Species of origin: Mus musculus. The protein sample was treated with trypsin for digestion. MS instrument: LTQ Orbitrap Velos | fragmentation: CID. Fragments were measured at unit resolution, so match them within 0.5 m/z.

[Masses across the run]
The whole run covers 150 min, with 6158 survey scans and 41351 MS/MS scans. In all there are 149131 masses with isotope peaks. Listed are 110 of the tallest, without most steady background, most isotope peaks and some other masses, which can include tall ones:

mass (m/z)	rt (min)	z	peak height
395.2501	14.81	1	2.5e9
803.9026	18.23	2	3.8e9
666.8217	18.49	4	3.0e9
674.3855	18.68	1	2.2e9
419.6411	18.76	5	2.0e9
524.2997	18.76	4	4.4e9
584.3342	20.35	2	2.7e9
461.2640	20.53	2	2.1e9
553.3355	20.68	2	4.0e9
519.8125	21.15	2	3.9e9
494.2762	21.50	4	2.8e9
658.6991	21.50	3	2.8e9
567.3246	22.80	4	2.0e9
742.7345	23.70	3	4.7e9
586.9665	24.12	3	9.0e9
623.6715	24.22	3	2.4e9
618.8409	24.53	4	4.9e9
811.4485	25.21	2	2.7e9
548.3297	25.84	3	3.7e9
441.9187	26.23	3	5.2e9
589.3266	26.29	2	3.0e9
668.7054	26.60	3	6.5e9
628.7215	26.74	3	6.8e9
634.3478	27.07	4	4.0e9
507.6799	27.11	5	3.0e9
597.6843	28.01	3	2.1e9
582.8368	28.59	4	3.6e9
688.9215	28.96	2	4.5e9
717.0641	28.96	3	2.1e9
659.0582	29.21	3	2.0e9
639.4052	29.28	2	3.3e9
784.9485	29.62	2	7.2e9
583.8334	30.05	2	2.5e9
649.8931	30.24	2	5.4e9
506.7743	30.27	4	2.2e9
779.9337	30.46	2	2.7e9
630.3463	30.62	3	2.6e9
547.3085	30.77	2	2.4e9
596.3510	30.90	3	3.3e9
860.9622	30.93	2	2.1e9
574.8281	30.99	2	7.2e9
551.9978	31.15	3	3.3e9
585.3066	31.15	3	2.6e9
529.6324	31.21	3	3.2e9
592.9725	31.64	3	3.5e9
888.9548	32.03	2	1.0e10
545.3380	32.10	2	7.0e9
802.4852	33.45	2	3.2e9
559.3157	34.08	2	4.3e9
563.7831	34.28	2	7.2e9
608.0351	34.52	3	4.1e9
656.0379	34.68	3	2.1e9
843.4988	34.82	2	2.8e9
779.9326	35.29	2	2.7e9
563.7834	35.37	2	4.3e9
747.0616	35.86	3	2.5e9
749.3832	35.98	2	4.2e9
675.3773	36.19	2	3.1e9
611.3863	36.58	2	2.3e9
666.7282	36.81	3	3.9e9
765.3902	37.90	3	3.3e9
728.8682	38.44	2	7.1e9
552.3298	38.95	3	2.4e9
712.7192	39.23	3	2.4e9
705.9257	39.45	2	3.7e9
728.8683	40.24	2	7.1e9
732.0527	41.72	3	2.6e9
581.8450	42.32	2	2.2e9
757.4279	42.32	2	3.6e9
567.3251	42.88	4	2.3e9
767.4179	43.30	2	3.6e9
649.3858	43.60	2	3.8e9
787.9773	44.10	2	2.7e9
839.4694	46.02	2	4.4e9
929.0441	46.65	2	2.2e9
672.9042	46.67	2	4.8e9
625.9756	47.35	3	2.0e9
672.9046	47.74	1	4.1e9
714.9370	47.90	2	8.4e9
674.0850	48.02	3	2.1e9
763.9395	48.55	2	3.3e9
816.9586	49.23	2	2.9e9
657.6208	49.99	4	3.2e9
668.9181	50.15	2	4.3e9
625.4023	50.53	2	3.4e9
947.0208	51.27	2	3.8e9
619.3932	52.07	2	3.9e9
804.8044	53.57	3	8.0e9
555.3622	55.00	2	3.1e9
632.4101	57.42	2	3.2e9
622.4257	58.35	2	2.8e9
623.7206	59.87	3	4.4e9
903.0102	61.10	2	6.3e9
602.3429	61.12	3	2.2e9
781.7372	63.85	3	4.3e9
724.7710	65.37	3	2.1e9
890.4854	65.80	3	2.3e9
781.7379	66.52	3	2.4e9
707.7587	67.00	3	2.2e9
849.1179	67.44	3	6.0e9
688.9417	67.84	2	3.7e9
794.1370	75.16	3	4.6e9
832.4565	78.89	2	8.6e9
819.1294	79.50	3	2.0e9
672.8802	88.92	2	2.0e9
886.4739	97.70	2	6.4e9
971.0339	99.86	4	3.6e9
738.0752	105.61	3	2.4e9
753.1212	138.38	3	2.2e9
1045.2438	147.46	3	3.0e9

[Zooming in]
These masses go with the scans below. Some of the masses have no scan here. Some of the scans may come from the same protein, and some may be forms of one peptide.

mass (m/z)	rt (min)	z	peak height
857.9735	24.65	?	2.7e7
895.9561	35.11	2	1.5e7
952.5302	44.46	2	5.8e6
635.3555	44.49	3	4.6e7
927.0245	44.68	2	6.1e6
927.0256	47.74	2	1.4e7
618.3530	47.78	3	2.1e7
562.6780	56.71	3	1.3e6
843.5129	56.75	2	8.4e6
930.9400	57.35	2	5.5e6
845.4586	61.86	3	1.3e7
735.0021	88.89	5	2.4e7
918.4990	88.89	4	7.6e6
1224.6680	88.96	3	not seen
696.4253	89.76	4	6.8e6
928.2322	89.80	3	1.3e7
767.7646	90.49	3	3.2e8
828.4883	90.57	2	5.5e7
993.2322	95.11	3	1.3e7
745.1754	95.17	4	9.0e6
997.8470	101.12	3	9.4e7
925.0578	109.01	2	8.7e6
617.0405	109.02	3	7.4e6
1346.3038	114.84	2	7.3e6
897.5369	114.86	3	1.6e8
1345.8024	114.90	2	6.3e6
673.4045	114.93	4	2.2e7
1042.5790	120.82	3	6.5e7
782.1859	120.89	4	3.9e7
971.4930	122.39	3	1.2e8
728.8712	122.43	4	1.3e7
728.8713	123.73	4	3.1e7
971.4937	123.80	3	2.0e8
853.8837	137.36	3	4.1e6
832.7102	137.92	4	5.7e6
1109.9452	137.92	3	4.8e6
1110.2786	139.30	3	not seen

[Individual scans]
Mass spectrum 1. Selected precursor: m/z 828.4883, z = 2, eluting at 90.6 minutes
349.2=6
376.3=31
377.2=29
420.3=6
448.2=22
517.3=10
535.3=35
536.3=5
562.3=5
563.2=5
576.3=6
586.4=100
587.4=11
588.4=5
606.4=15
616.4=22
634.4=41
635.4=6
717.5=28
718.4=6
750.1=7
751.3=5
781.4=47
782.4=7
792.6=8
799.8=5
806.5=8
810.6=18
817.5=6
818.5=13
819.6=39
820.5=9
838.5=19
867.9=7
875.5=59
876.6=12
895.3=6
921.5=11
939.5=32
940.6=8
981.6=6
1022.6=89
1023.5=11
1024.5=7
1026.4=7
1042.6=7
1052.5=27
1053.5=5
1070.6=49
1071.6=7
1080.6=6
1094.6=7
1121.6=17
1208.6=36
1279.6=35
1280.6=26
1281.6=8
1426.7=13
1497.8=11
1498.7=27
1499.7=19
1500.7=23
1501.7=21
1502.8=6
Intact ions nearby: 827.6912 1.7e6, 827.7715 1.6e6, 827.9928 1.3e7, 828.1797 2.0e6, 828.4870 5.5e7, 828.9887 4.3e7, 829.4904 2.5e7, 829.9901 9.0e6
Candidate sequences:
- [TMT6plex]-FASVFGTMPLK[TMT6plex] (confidence 99%)
Labelled peaks:
349.2: a1
376.3: y1
420.3: a2
448.2: b2
517.3: b3-18
535.3: b3
536.3: b3 13C
586.4: y3
587.4: y3 13C
606.4: a4
616.4: b4-18
634.4: b4
635.4: b4 13C
717.5: y4
718.4: y4 13C
781.4: b5
782.4: b5 13C
818.5: y5
819.6: prec-18(2+)
838.5: b6
875.5: y6
876.6: y6 13C
921.5: b7-18
939.5: b7
940.6: b7 13C
1022.6: y7
1023.5: y7 13C
1042.6: a8
1052.5: b8-18
1070.6: b8
1071.6: b8 13C
1121.6: y8
1208.6: y9
1279.6: y10

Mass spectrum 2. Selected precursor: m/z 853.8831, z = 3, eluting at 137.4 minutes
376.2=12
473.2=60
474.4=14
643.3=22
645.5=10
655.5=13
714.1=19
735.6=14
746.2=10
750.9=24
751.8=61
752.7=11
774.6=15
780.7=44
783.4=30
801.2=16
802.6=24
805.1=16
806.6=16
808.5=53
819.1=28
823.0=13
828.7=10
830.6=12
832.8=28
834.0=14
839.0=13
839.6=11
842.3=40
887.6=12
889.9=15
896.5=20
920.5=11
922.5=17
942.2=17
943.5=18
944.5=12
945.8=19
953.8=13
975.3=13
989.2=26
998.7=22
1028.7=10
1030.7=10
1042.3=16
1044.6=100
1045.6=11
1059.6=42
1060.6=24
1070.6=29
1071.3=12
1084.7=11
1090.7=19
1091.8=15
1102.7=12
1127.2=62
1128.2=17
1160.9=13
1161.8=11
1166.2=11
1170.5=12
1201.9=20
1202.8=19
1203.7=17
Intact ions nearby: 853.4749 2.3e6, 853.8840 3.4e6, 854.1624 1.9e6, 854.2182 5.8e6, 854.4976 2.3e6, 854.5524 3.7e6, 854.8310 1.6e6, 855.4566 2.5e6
Candidate sequences:
- [TMT6plex]-LQIAQLYPISIFIK[TMT6plex]PK[TMT6plex] (confidence 99%)
Labelled peaks:
376.2: y1
473.2: y2
474.4: y2 13C
735.6: b11(2+)
750.9: y9(2+)
783.4: b5
830.6: y3
896.5: b6
943.5: y4
944.5: y4 13C
1044.6: b14(2+)
1059.6: b7
1060.6: b7 13C
1090.7: y5
1091.8: y5 13C
1203.7: y6

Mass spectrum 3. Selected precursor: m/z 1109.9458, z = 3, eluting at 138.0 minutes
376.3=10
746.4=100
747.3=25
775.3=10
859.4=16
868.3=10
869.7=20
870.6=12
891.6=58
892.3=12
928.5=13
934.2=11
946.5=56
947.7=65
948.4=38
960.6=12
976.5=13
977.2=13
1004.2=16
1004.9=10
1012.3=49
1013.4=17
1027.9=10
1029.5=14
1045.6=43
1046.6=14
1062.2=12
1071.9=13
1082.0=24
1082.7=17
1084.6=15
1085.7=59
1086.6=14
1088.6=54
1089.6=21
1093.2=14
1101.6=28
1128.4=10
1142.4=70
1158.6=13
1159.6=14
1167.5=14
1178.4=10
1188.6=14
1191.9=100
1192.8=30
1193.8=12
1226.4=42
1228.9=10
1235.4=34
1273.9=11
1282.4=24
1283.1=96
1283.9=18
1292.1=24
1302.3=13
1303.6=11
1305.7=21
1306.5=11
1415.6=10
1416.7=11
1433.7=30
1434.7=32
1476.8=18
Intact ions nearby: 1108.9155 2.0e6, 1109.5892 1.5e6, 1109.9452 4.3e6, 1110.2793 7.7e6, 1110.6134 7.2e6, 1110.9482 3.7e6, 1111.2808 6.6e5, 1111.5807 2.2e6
Candidate sequences:
- [TMT6plex]-ETQVAAMEVGGITQHIGAFLVSLPSGEK[TMT6plex] (confidence 99%)
Labelled peaks:
376.3: y1
746.4: y5
747.3: y5 13C
859.4: y6
891.6: b15(2+)
946.5: y7
947.7: b16(2+)
960.6: b7
976.5: b17(2+)
1012.3: b18(2+)
1045.6: y8
1046.6: y8 13C
1085.7: b19(2+)
1142.4: b20(2+)
1158.6: y9
1188.6: b9
1191.9: b21(2+)
1235.4: b22(2+)
1292.1: b23(2+)
1305.7: y10
1306.5: y10 13C
1415.6: b12
1416.7: y12-17
1433.7: y12
1434.7: y26(2+)

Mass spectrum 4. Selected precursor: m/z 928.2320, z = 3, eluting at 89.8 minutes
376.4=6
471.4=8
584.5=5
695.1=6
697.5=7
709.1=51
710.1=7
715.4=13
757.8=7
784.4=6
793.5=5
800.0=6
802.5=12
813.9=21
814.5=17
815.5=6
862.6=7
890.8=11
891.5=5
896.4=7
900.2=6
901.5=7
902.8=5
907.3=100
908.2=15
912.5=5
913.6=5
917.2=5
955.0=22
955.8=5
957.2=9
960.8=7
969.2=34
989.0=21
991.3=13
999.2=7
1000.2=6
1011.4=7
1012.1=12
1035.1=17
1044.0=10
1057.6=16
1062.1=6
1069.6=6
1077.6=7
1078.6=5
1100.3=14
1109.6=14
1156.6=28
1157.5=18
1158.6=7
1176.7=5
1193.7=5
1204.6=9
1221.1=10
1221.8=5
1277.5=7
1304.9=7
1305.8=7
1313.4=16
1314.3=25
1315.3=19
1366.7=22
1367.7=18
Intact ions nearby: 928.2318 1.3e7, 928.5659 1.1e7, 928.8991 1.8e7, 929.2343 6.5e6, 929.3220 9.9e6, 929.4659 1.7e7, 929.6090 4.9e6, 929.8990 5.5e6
Candidate sequences:
- [TMT6plex]-IQILSFAGK[TMT6plex]PLPQESPIEK[TMT6plex] (confidence 99%)
Labelled peaks:
376.4: y1
471.4: b2
584.5: b3
709.1: b9(2+)
715.4: y4
802.5: y5
813.9: b11(2+)
890.8: y12(2+)
991.3: b14(2+) or y14-18(2+)
1044.0: y15(2+)
1100.3: y16(2+)
1156.6: y8
1157.5: y8 13C
1204.6: b18(2+)
1221.1: y18(2+)
1366.7: y10
1367.7: y10 13C

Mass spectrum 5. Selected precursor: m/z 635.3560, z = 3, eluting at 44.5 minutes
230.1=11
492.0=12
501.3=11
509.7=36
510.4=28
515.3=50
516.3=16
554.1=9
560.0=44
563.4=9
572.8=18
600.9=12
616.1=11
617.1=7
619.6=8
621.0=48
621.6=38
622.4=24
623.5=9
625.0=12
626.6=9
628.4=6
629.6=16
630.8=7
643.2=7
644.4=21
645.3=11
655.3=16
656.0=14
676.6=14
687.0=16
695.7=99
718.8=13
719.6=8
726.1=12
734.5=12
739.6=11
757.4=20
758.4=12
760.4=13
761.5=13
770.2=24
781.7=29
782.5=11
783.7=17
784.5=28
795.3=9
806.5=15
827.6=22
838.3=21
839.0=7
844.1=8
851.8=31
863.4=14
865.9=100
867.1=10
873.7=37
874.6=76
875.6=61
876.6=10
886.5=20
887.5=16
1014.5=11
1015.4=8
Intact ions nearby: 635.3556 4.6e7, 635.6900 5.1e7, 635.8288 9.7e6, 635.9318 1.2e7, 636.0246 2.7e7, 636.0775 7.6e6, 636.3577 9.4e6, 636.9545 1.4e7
Candidate sequences:
- [TMT6plex]-LGDELEQIRPSVYR (confidence 99%)
Labelled peaks:
509.7: y8(2+)
515.3: b3
516.3: b3 13C
621.6: y5
629.6: prec-18(3+)
630.8: y10(2+)
644.4: b4
645.3: b4 13C
695.7: y11(2+)
734.5: b11(2+)
757.4: b5
758.4: b5 13C
760.4: y6-17
781.7: y13(2+)
865.9: b13(2+)
886.5: b6
1014.5: b7
1015.4: b7 13C

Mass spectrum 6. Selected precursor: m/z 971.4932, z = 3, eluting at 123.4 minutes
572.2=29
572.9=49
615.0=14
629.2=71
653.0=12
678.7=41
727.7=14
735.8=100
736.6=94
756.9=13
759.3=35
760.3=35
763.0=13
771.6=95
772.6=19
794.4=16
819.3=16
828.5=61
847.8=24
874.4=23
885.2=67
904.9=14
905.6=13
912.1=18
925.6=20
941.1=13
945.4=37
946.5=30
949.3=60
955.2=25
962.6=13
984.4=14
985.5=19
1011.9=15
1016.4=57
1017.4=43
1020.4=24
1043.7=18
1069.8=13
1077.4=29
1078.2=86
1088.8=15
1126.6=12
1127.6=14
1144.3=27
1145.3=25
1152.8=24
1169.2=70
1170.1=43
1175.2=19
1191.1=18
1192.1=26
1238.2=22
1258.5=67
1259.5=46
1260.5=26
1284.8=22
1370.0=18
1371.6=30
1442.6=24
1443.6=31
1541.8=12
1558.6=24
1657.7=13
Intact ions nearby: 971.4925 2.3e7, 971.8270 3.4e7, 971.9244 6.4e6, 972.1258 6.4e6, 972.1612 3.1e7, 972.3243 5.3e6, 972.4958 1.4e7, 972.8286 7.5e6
Candidate sequences:
- [TMT6plex]-ERESLNANIVDAINQAADC[Nethylmaleimide]WGIR (confidence 99%)
Labelled peaks:
572.2: b8(2+)
629.2: b9(2+)
678.7: b10(2+)
735.8: b11(2+)
759.3: y5
771.6: b12(2+)
874.4: y6
885.2: b14(2+) or y15(2+)
945.4: y7
949.3: b15(2+)
984.4: b16(2+)
1016.4: y8
1017.4: y8 13C
1020.4: b17(2+)
1077.4: b18(2+)
1258.5: y10
1259.5: y10 13C
1284.8: b20(2+)
1370.0: b22(2+)
1371.6: y11
1442.6: y12
1541.8: b12

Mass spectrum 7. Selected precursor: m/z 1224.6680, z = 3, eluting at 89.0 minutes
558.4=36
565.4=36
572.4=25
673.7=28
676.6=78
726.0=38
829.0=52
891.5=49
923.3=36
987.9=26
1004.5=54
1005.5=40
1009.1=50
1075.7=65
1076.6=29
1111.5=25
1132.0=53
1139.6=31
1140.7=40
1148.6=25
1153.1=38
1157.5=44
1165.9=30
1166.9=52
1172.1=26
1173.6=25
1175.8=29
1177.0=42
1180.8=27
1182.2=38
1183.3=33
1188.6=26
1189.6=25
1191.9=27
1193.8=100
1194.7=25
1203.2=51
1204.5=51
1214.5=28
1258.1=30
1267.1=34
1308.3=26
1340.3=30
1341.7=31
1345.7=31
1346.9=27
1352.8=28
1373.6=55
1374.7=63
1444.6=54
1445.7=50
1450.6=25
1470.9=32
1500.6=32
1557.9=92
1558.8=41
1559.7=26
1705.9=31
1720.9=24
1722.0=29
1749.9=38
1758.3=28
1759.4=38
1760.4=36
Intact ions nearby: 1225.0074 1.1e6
Candidate sequences:
- [TMT6plex]-C[Nethylmaleimide]GGPLK[TMT6plex]PDVVFFGDTVN[Deamidated]PDK[TMT6plex]VDFVHR (confidence 70%)
- [TMT6plex]-C[Nethylmaleimide]GGPLK[TMT6plex]PDVVFFGDTVNPDK[TMT6plex]VDFVHR as its M+1 isotope (confidence 20%)
The 1 Da shift has two readings: isotope or deamidation.
Labelled peaks (first sequence):
558.4: y4
565.4: y7(2+)
572.4: b3
676.6: b8(2+)
726.0: b9(2+)
829.0: y12(2+)
1139.6: b6
1165.9: b17(2+)
1214.5: b18(2+)
1267.1: y20(2+)
1341.7: y9
1450.6: b20(2+) or b9
1500.6: b21(2+)
1557.9: b22(2+)

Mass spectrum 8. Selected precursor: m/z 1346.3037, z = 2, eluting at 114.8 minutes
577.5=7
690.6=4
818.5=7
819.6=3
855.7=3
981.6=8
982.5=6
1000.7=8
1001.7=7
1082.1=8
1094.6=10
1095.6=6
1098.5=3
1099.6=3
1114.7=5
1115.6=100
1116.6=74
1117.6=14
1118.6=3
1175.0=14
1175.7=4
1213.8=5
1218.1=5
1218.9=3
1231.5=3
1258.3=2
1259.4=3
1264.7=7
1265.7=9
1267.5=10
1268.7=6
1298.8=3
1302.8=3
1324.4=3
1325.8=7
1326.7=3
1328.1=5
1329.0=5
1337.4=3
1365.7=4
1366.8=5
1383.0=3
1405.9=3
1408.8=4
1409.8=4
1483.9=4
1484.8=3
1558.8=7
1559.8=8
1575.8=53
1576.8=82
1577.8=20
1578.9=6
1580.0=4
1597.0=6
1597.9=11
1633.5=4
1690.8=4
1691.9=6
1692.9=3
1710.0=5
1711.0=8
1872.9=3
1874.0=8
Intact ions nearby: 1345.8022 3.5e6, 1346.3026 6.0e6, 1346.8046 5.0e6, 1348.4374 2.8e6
Candidate sequences:
- [TMT6plex]-LWNK[TMT6plex]DPLTGILYQINSK[TMT6plex] as its M+1 isotope (confidence 98%)
Labelled peaks:
577.5: y3
690.6: y4
818.5: y5
819.6: y5 13C
981.6: y6
1000.7: b4
1094.6: y7
1095.6: y7 13C
1098.5: b5-17
1115.6: b5
1116.6: b5 13C
1175.0: y16(2+)
1264.7: y9
1325.8: b7
1326.7: b7 13C
1365.7: y10
1408.8: b8-18
1409.8: b8-17
1483.9: b9
1484.8: b9 13C
1558.8: y12-17
1559.8: y12-17 13C
1575.8: y12
1597.0: b10
1690.8: y13
1710.0: b11
1872.9: b12

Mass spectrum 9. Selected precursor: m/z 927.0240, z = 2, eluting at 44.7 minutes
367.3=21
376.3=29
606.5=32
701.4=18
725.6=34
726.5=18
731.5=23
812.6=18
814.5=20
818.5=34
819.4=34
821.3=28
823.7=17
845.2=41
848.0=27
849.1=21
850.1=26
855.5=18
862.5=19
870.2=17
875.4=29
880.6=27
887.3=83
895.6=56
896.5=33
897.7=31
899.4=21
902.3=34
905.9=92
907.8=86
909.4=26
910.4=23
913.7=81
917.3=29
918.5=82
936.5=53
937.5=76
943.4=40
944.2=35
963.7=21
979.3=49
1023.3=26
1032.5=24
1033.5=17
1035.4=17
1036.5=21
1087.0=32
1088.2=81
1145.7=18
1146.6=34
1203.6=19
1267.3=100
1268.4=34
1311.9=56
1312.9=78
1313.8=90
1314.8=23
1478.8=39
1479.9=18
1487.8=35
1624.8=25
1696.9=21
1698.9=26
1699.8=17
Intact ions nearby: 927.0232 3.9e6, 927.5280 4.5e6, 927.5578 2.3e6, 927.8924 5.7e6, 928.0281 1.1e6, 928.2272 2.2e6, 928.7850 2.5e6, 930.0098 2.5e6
Candidate sequences:
- [TMT6plex]-HC[Nethylmaleimide]ILDVSGNAIK[TMT6plex] (confidence 90%)
Labelled peaks:
367.3: b1
376.3: y1
731.5: y5
818.5: y6
821.3: b4
936.5: b5
1032.5: y8
1033.5: y8 13C
1035.4: b6
1145.7: y9

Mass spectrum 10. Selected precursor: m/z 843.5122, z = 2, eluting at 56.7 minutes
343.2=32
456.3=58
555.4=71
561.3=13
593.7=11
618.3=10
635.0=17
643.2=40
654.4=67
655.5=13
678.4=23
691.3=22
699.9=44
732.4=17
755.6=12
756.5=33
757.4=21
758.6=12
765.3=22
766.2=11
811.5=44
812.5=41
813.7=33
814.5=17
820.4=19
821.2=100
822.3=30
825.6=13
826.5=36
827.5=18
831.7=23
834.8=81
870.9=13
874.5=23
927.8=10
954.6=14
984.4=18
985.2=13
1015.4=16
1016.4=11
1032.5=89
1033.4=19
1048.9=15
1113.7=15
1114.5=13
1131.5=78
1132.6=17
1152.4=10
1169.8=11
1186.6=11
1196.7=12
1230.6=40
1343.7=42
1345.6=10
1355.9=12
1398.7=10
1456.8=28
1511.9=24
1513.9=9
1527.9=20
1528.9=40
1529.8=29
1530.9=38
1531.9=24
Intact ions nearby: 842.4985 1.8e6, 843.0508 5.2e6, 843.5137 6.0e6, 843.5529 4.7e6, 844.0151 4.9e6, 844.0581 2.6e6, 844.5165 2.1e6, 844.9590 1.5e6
Candidate sequences:
- [TMT6plex]-LLVVWNNQNK[TMT6plex] (confidence 99%)
Labelled peaks:
343.2: b1
456.3: b2
555.4: b3
618.3: y3
654.4: b4
655.5: b4 13C
732.4: y4
834.8: prec-18(2+)
954.6: b6
1032.5: y6
1033.4: y6 13C
1131.5: y7
1132.6: y7 13C
1196.7: b8
1230.6: y8
1343.7: y9

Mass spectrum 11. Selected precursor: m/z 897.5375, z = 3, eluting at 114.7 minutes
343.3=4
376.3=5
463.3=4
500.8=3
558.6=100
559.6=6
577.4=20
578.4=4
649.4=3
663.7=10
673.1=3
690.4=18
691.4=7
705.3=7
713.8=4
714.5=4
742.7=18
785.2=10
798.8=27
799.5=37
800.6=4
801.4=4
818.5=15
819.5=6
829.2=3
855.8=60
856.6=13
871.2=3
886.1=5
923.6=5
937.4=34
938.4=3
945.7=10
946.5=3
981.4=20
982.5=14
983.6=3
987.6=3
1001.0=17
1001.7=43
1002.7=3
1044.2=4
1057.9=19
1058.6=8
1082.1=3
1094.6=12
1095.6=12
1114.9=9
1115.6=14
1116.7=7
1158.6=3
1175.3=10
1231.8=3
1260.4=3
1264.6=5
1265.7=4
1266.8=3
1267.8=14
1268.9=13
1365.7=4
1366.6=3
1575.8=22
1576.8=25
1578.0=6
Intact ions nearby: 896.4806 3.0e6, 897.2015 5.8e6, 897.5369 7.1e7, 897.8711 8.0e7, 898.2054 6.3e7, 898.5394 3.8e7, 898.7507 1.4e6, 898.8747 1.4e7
Candidate sequences:
- [TMT6plex]-LWNK[TMT6plex]DPLTGILYQINSK[TMT6plex] (confidence 99%)
Labelled peaks:
343.3: b1
376.3: y1
463.3: y2
500.8: b4(2+)
558.6: b5(2+)
577.4: y3
578.4: y3 13C
663.7: b7(2+)
690.4: y4
691.4: y4 13C
742.7: b9(2+)
798.8: b10(2+)
801.4: y5-17
818.5: y5
819.5: y5 13C
855.8: b11(2+)
937.4: b12(2+)
981.4: y6
982.5: y6 13C
1001.0: b13(2+)
1057.9: b14(2+)
1094.6: y7
1114.9: b15(2+)
1115.6: b5
1116.7: b5 13C
1264.6: y9
1265.7: y9 13C
1365.7: y10
1366.6: y10 13C
1575.8: y12
1576.8: y12 13C

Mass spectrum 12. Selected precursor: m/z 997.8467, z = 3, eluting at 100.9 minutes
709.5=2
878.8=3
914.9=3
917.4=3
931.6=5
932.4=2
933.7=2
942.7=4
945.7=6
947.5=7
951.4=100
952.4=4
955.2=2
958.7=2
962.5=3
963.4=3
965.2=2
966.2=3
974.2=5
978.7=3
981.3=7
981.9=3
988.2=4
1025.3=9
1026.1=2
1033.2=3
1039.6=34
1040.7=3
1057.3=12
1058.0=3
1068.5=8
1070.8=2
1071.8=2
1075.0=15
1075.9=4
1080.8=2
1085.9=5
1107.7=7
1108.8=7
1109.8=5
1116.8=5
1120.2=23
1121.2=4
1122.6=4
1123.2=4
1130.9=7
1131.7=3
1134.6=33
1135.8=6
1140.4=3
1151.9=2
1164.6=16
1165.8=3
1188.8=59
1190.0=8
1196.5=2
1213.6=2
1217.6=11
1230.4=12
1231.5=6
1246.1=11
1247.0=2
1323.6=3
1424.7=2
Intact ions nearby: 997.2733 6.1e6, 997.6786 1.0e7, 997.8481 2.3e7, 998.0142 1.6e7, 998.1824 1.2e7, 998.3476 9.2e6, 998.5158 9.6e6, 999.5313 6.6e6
Candidate sequences: none found

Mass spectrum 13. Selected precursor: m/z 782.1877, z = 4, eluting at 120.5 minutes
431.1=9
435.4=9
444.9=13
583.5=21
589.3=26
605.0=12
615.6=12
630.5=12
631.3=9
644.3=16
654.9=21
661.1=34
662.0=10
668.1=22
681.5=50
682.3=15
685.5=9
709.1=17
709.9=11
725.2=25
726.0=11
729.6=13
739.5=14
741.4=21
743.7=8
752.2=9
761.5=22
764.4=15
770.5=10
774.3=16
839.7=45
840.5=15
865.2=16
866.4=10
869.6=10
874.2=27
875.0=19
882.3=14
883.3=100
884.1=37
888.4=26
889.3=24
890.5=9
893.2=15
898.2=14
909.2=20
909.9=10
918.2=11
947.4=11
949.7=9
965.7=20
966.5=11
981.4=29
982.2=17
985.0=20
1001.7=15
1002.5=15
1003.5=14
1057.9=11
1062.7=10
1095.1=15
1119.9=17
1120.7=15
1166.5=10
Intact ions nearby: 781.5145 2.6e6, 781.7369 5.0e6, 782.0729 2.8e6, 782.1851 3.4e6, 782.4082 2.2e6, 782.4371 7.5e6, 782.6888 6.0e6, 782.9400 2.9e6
Candidate sequences:
- [TMT6plex]-K[TMT6plex]NYVEDIPFLSPVYNPQEVFIR (confidence 90%)
Labelled peaks:
435.4: y3
661.1: b7(2+)
681.5: y11(2+)
725.2: y12(2+)
839.7: b10(2+)
883.3: b11(2+)
888.4: y7
981.4: b13(2+)
1002.5: y8
1062.7: b14(2+)
1119.9: b15(2+)

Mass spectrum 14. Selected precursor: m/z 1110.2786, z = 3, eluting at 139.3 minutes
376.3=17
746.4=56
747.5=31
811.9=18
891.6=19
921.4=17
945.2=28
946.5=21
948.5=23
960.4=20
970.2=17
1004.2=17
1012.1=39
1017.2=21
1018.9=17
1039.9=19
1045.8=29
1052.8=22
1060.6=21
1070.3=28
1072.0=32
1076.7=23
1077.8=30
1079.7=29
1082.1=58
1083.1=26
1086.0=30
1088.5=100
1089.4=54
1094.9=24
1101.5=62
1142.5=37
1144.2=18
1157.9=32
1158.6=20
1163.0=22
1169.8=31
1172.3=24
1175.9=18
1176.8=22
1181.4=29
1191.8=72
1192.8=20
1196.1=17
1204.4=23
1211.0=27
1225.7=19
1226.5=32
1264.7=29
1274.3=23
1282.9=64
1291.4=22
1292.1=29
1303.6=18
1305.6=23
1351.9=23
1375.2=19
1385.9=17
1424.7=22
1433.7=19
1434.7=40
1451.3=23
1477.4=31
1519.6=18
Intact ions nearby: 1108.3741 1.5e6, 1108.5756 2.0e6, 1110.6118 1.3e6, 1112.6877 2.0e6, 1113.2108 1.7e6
Candidate sequences:
- [TMT6plex]-ETQVAAMEVGGITQHIGAFLVSLPSGEK[TMT6plex] as its M+1 isotope (confidence 90%)
Labelled peaks:
376.3: y1
746.4: y5
747.5: y5 13C
891.6: b15(2+)
946.5: y7
960.4: b7
1012.1: b18(2+)
1045.8: y8
1076.7: b19-18(2+)
1086.0: b19(2+)
1142.5: b20(2+)
1158.6: y9
1191.8: b21(2+)
1282.9: b23-18(2+)
1292.1: b23(2+)
1305.6: y10
1433.7: y12
1434.7: y26(2+)

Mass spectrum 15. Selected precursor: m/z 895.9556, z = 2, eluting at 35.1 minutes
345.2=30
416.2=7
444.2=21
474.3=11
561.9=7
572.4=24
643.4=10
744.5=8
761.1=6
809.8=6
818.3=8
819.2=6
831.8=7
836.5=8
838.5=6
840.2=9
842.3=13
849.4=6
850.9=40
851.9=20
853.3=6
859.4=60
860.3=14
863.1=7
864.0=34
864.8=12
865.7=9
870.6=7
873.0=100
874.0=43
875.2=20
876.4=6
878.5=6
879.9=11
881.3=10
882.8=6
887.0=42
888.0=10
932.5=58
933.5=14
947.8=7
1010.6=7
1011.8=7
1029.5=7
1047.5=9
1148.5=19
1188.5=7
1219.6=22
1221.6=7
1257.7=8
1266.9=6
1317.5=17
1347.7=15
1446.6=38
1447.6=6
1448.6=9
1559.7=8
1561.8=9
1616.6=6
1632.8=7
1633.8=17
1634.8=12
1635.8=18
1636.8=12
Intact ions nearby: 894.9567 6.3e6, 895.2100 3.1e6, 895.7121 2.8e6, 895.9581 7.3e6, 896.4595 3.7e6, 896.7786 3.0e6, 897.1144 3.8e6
Candidate sequences:
- [TMT6plex]-DVQATDTS[Formyl]IEELGR (confidence 70%)
- [TMT6plex]-DVQATDT[Formyl]SIEELGR (confidence 15%)
The site of the modification is ambiguous.
Labelled peaks (first sequence):
345.2: y3 or b1
444.2: b2
474.3: y4
572.4: b3
643.4: b4
744.5: b5
842.3: b6-17
859.4: b6
860.3: b6 13C
887.0: prec-18(2+)
932.5: y8
933.5: y8 13C
1029.5: y9-18
1047.5: y9
1148.5: y10
1188.5: b9
1219.6: y11
1317.5: b10
1347.7: y12
1446.6: y13
1447.6: y13 13C
1559.7: b12

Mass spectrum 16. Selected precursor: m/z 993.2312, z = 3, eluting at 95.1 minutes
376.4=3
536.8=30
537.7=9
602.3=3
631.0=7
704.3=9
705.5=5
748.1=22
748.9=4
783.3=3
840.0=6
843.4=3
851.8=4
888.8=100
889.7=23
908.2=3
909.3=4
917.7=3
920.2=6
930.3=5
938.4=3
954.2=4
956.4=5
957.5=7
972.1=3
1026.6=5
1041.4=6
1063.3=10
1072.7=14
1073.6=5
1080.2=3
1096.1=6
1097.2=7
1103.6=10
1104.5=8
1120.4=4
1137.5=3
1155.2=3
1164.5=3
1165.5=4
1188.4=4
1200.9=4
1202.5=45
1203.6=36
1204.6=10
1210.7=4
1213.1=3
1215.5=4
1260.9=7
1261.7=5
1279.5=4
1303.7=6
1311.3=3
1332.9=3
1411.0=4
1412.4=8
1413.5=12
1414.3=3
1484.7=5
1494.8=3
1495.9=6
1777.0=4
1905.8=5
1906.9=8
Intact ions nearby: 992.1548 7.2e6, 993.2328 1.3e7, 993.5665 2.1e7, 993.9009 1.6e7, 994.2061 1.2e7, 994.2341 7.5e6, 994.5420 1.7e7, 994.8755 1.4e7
Candidate sequences:
- [TMT6plex]-SC[Nethylmaleimide]GPSGLFVPPSPPLDPEK[TMT6plex]IK[TMT6plex] (confidence 90%)
Labelled peaks:
376.4: y1
536.8: y5(2+)
602.3: b3
748.1: y9(2+)
843.4: b6
888.8: y12(2+)
956.4: b7
1072.7: y5
1073.6: y5 13C
1103.6: b8
1104.5: b8 13C
1202.5: b9
1203.6: b9 13C
1494.8: y9
1905.8: b16

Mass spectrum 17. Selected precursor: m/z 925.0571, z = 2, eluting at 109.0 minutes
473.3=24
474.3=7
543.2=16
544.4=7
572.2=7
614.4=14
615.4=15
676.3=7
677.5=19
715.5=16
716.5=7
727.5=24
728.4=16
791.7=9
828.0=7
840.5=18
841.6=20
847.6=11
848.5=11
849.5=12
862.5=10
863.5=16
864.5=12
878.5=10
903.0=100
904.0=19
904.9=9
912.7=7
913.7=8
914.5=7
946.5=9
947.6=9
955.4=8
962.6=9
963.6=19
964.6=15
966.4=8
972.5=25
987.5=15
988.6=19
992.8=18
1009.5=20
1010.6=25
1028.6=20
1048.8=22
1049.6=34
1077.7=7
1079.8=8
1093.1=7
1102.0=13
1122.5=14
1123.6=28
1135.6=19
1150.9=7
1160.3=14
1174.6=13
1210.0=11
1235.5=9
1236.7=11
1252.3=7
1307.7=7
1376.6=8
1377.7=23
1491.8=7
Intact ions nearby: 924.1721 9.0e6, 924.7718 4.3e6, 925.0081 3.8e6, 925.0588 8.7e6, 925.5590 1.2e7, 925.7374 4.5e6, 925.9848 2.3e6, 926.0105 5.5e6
Candidate sequences:
- [TMT6plex]-EALAIIFFGGQPK[TMT6plex] (confidence 99%)
Labelled peaks:
473.3: y2
474.3: y2 13C
543.2: b3
544.4: b3 13C
614.4: b4
715.5: y5
716.5: y5 13C
727.5: b5
840.5: b6
862.5: y6
987.5: b7
1009.5: y7
1122.5: y8
1235.5: y9
1376.6: b11

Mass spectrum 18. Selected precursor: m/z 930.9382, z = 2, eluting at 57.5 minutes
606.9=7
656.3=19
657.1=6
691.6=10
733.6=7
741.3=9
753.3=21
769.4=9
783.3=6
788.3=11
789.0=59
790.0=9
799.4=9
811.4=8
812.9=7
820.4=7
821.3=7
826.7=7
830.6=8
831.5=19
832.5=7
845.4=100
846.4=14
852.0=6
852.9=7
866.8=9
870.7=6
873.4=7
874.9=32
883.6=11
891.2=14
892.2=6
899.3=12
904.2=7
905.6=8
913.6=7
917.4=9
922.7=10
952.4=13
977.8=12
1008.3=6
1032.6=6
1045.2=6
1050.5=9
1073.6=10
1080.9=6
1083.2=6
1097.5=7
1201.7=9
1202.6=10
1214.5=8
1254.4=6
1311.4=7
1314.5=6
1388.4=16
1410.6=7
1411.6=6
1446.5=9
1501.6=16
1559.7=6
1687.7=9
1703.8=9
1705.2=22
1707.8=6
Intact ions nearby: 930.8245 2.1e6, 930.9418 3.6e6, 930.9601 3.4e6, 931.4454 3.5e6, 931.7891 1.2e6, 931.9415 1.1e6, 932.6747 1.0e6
Candidate sequences: unassigned

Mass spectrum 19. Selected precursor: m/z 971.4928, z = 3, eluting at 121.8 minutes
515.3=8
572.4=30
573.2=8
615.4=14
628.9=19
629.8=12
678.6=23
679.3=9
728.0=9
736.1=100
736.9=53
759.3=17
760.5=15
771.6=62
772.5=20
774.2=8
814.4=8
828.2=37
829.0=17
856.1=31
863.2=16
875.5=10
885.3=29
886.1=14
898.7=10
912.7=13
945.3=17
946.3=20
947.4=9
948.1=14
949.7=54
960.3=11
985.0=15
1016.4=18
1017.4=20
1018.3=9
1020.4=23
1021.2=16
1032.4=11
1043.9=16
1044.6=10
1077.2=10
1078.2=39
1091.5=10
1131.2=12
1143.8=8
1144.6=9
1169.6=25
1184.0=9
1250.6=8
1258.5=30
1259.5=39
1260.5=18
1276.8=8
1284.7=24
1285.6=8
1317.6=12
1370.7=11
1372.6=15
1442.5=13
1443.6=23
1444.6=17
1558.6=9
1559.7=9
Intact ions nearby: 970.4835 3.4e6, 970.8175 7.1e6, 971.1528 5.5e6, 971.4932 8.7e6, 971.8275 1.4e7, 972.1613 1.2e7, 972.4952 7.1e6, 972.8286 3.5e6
The same precursor as scan 6, but 2 min earlier. Shared peaks include that scan's b12(2+), b17(2+), b20(2+), y5, y7, y8, y10 and y12.
Candidate sequences:
- [TMT6plex]-ERESLNANIVDAINQAADC[Nethylmaleimide]WGIR (confidence 99%)
Labelled peaks:
515.3: b2 or b7(2+)
572.4: b8(2+)
628.9: b9(2+)
678.6: b10(2+)
736.1: b11(2+)
759.3: y5
771.6: b12(2+)
828.2: b13(2+)
885.3: b14(2+) or y15(2+)
945.3: y7
1016.4: y8
1020.4: b17(2+)
1091.5: y19(2+)
1143.8: b8
1144.6: y9
1258.5: y10
1284.7: b20(2+)
1442.5: y12

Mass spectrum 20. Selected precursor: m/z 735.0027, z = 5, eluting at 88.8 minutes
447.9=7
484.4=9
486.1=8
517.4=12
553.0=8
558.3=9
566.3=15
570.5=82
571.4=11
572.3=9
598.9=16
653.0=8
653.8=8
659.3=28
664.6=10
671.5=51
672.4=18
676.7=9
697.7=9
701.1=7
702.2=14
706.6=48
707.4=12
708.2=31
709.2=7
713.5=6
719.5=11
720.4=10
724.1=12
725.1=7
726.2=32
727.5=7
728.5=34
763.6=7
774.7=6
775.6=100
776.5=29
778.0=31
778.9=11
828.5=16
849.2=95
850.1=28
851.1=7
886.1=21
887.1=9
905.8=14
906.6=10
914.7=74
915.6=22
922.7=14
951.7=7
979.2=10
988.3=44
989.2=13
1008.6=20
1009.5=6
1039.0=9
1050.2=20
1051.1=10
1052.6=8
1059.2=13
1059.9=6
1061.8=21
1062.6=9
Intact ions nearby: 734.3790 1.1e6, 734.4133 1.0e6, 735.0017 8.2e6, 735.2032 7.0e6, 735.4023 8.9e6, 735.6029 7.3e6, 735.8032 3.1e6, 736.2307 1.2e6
Candidate sequences:
- [TMT6plex]-C[Nethylmaleimide]GGPLK[TMT6plex]PDVVFFGDTVNPDK[TMT6plex]VDFVHR (confidence 99%)
Labelled peaks:
558.3: y4
570.5: b6(2+)
659.3: y15(3+)
671.5: y9(2+)
708.2: y16(3+)
726.2: b9(2+)
728.5: y10(2+)
775.6: b10(2+)
778.0: y11(2+)
828.5: y12(2+)
849.2: b11(2+)
886.1: y13(2+)
914.7: y14(2+)
922.7: b12(2+)
988.3: y15(2+)
1008.6: b14(2+)
1050.2: b15-18(2+)
1052.6: y16-18(2+)
1059.2: b15(2+)
1061.8: y16(2+)

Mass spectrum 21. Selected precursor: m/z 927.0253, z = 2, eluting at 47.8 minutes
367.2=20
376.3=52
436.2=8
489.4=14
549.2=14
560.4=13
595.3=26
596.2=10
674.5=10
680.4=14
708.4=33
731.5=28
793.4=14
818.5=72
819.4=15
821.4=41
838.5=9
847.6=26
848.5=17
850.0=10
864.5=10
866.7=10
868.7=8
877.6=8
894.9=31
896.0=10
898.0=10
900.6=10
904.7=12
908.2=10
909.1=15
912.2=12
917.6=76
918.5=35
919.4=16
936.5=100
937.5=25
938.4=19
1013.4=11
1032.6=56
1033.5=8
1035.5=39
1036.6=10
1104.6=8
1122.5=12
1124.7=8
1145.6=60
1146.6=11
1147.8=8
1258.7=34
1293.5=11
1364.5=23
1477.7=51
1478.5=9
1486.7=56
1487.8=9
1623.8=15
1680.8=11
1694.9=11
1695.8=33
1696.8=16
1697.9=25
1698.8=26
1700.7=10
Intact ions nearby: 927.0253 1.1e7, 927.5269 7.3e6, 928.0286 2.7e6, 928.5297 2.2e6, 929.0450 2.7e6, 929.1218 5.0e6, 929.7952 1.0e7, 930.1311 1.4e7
The same precursor as scan 9, but 3 min later. The peaks in common include that scan's b4, b5, b6, y1, y5, y6, y8 and y9.
Candidate sequences:
- [TMT6plex]-HC[Nethylmaleimide]ILDVSGNAIK[TMT6plex] (confidence 99%)
Labelled peaks:
367.2: b1
376.3: y1
489.4: y2
560.4: y3
595.3: b2
596.2: b2 13C
674.5: y4
680.4: a3
708.4: b3
731.5: y5
793.4: a4
818.5: y6
819.4: y6 13C
821.4: b4
917.6: y7
936.5: b5
937.5: b5 13C
1032.6: y8
1033.5: y8 13C
1035.5: b6
1036.6: b6 13C
1104.6: b7-18
1122.5: b7
1145.6: y9
1146.6: y9 13C
1258.7: y10
1364.5: b10
1477.7: b11
1478.5: b11 13C
1486.7: y11
1487.8: y11 13C

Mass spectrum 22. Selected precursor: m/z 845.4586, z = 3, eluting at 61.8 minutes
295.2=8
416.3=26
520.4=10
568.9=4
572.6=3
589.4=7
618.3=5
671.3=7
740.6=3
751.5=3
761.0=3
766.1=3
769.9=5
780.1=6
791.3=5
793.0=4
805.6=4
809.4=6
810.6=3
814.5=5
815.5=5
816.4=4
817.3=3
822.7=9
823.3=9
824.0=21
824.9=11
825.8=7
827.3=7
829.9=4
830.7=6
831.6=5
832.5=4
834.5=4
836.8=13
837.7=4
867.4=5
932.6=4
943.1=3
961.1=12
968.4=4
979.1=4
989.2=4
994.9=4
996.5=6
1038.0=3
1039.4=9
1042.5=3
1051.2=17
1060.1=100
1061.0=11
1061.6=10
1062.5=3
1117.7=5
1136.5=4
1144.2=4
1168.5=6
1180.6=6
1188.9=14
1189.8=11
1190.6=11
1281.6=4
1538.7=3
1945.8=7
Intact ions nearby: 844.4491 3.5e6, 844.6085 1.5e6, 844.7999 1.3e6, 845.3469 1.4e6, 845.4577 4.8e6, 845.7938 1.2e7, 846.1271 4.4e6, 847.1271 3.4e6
Candidate sequences:
- [TMT6plex]-ADPTGPVEGTVIESFTDK[TMT6plex]GR (confidence 99%)
Labelled peaks:
295.2: y3(2+)
416.3: b2
520.4: y7(2+)
568.9: b10-18(2+)
589.4: y3
618.3: b11-18(2+)
671.3: b5
761.0: y12-18(2+)
769.9: y12(2+)
834.5: y13(2+)
867.4: b7
932.6: y15(2+)
961.1: y16(2+)
968.4: a8
996.5: b8
1039.4: y7
1051.2: y18-18(2+)
1060.1: y18(2+)
1117.7: y19(2+)
1136.5: b10-18
1168.5: y8
1180.6: b19(2+)
1281.6: y9
1538.7: y12
1945.8: b17

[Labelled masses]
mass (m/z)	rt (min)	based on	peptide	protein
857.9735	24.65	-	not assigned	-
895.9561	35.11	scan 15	[TMT6plex]-DVQATDTS[Formyl]IEELGR (site uncertain)	Stoml2
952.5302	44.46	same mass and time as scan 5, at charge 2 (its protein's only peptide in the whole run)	[TMT6plex]-LGDELEQIRPSVYR	Bok (rests on one peptide)
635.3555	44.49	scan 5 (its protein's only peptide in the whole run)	[TMT6plex]-LGDELEQIRPSVYR	Bok (rests on one peptide)
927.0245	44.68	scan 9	[TMT6plex]-HC[Nethylmaleimide]ILDVSGNAIK[TMT6plex]	Dlg1 (or a close relative)
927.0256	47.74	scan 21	[TMT6plex]-HC[Nethylmaleimide]ILDVSGNAIK[TMT6plex]	Dlg1 (or a close relative)
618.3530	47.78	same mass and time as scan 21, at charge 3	[TMT6plex]-HC[Nethylmaleimide]ILDVSGNAIK[TMT6plex]	Dlg1 (or a close relative)
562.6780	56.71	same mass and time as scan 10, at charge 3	[TMT6plex]-LLVVWNNQNK[TMT6plex]	Ext2
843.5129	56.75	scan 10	[TMT6plex]-LLVVWNNQNK[TMT6plex]	Ext2
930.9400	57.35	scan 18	not assigned	-
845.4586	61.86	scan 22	[TMT6plex]-ADPTGPVEGTVIESFTDK[TMT6plex]GR	Mtif2
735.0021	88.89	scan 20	[TMT6plex]-C[Nethylmaleimide]GGPLK[TMT6plex]PDVVFFGDTVNPDK[TMT6plex]VDFVHR	Sirt4
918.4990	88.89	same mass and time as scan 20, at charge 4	[TMT6plex]-C[Nethylmaleimide]GGPLK[TMT6plex]PDVVFFGDTVNPDK[TMT6plex]VDFVHR	Sirt4
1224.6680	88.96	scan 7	[TMT6plex]-C[Nethylmaleimide]GGPLK[TMT6plex]PDVVFFGDTVN[Deamidated]PDK[TMT6plex]VDFVHR (uncertain)	Sirt4
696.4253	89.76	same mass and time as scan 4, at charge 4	[TMT6plex]-IQILSFAGK[TMT6plex]PLPQESPIEK[TMT6plex]	Aoc3
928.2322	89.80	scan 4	[TMT6plex]-IQILSFAGK[TMT6plex]PLPQESPIEK[TMT6plex]	Aoc3
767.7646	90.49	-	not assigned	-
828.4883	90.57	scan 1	[TMT6plex]-FASVFGTMPLK[TMT6plex]	Ext2
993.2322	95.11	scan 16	[TMT6plex]-SC[Nethylmaleimide]GPSGLFVPPSPPLDPEK[TMT6plex]IK[TMT6plex]	Sirt4
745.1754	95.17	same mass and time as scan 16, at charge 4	[TMT6plex]-SC[Nethylmaleimide]GPSGLFVPPSPPLDPEK[TMT6plex]IK[TMT6plex]	Sirt4
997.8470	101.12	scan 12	not assigned	-
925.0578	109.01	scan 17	[TMT6plex]-EALAIIFFGGQPK[TMT6plex]	Aoc3 (or a close relative)
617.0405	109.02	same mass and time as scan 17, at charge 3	[TMT6plex]-EALAIIFFGGQPK[TMT6plex]	Aoc3 (or a close relative)
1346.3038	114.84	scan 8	[TMT6plex]-LWNK[TMT6plex]DPLTGILYQINSK[TMT6plex] as its M+1 isotope	Mrc1
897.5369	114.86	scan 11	[TMT6plex]-LWNK[TMT6plex]DPLTGILYQINSK[TMT6plex]	Mrc1
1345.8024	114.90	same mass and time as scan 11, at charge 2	[TMT6plex]-LWNK[TMT6plex]DPLTGILYQINSK[TMT6plex]	Mrc1
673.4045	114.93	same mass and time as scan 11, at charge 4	[TMT6plex]-LWNK[TMT6plex]DPLTGILYQINSK[TMT6plex]	Mrc1
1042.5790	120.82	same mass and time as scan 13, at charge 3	[TMT6plex]-K[TMT6plex]NYVEDIPFLSPVYNPQEVFIR	Acp6
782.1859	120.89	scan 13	[TMT6plex]-K[TMT6plex]NYVEDIPFLSPVYNPQEVFIR	Acp6
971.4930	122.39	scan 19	[TMT6plex]-ERESLNANIVDAINQAADC[Nethylmaleimide]WGIR	Stoml2
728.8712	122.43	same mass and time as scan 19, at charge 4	[TMT6plex]-ERESLNANIVDAINQAADC[Nethylmaleimide]WGIR	Stoml2
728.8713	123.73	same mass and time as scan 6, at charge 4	[TMT6plex]-ERESLNANIVDAINQAADC[Nethylmaleimide]WGIR	Stoml2
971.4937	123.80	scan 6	[TMT6plex]-ERESLNANIVDAINQAADC[Nethylmaleimide]WGIR	Stoml2
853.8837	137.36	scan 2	[TMT6plex]-LQIAQLYPISIFIK[TMT6plex]PK[TMT6plex]	Dlg1
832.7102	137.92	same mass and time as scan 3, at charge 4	[TMT6plex]-ETQVAAMEVGGITQHIGAFLVSLPSGEK[TMT6plex]	Mtif2
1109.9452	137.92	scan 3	[TMT6plex]-ETQVAAMEVGGITQHIGAFLVSLPSGEK[TMT6plex]	Mtif2
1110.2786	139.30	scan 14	[TMT6plex]-ETQVAAMEVGGITQHIGAFLVSLPSGEK[TMT6plex] as its M+1 isotope	Mtif2

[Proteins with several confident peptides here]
- Scans 1 and 10: 2 peptides of Exostosin-2 (Ext2, P70428). These scans cover residues 485-494 and 680-690 of its 718 residues.
- Scans 2, 9 and 21: 2 peptides of Disks large homolog 1 (Dlg1, Q811D0). These scans cover residues 806-817 and 819-834 of its 905 residues. 1 of the peptides could also come from a close relative.
- Scans 3, 14 and 22: 2 peptides of Translation initiation factor IF-2, mitochondrial (Mtif2, Q91YJ5). These scans cover residues 202-229 and 349-368 of its 727 residues.
- Scans 4 and 17: 2 peptides of Amine oxidase [copper-containing] 3 (Aoc3, O70423). These scans cover residues 123-135 and 605-623 of its 765 residues. 1 of the peptides could also come from a close relative.
- Scans 6, 15 and 19: 2 peptides of Stomatin-like protein 2, mitochondrial (Stoml2, Q99JB2). These scans cover residues 149-171 and 336-349 of its 353 residues.
- Scans 7, 16 and 20: 2 peptides of NAD-dependent protein lipoamidase sirtuin-4, mitochondrial (Sirt4, Q8R216). These scans cover residues 22-42 and 220-245 of its 333 residues.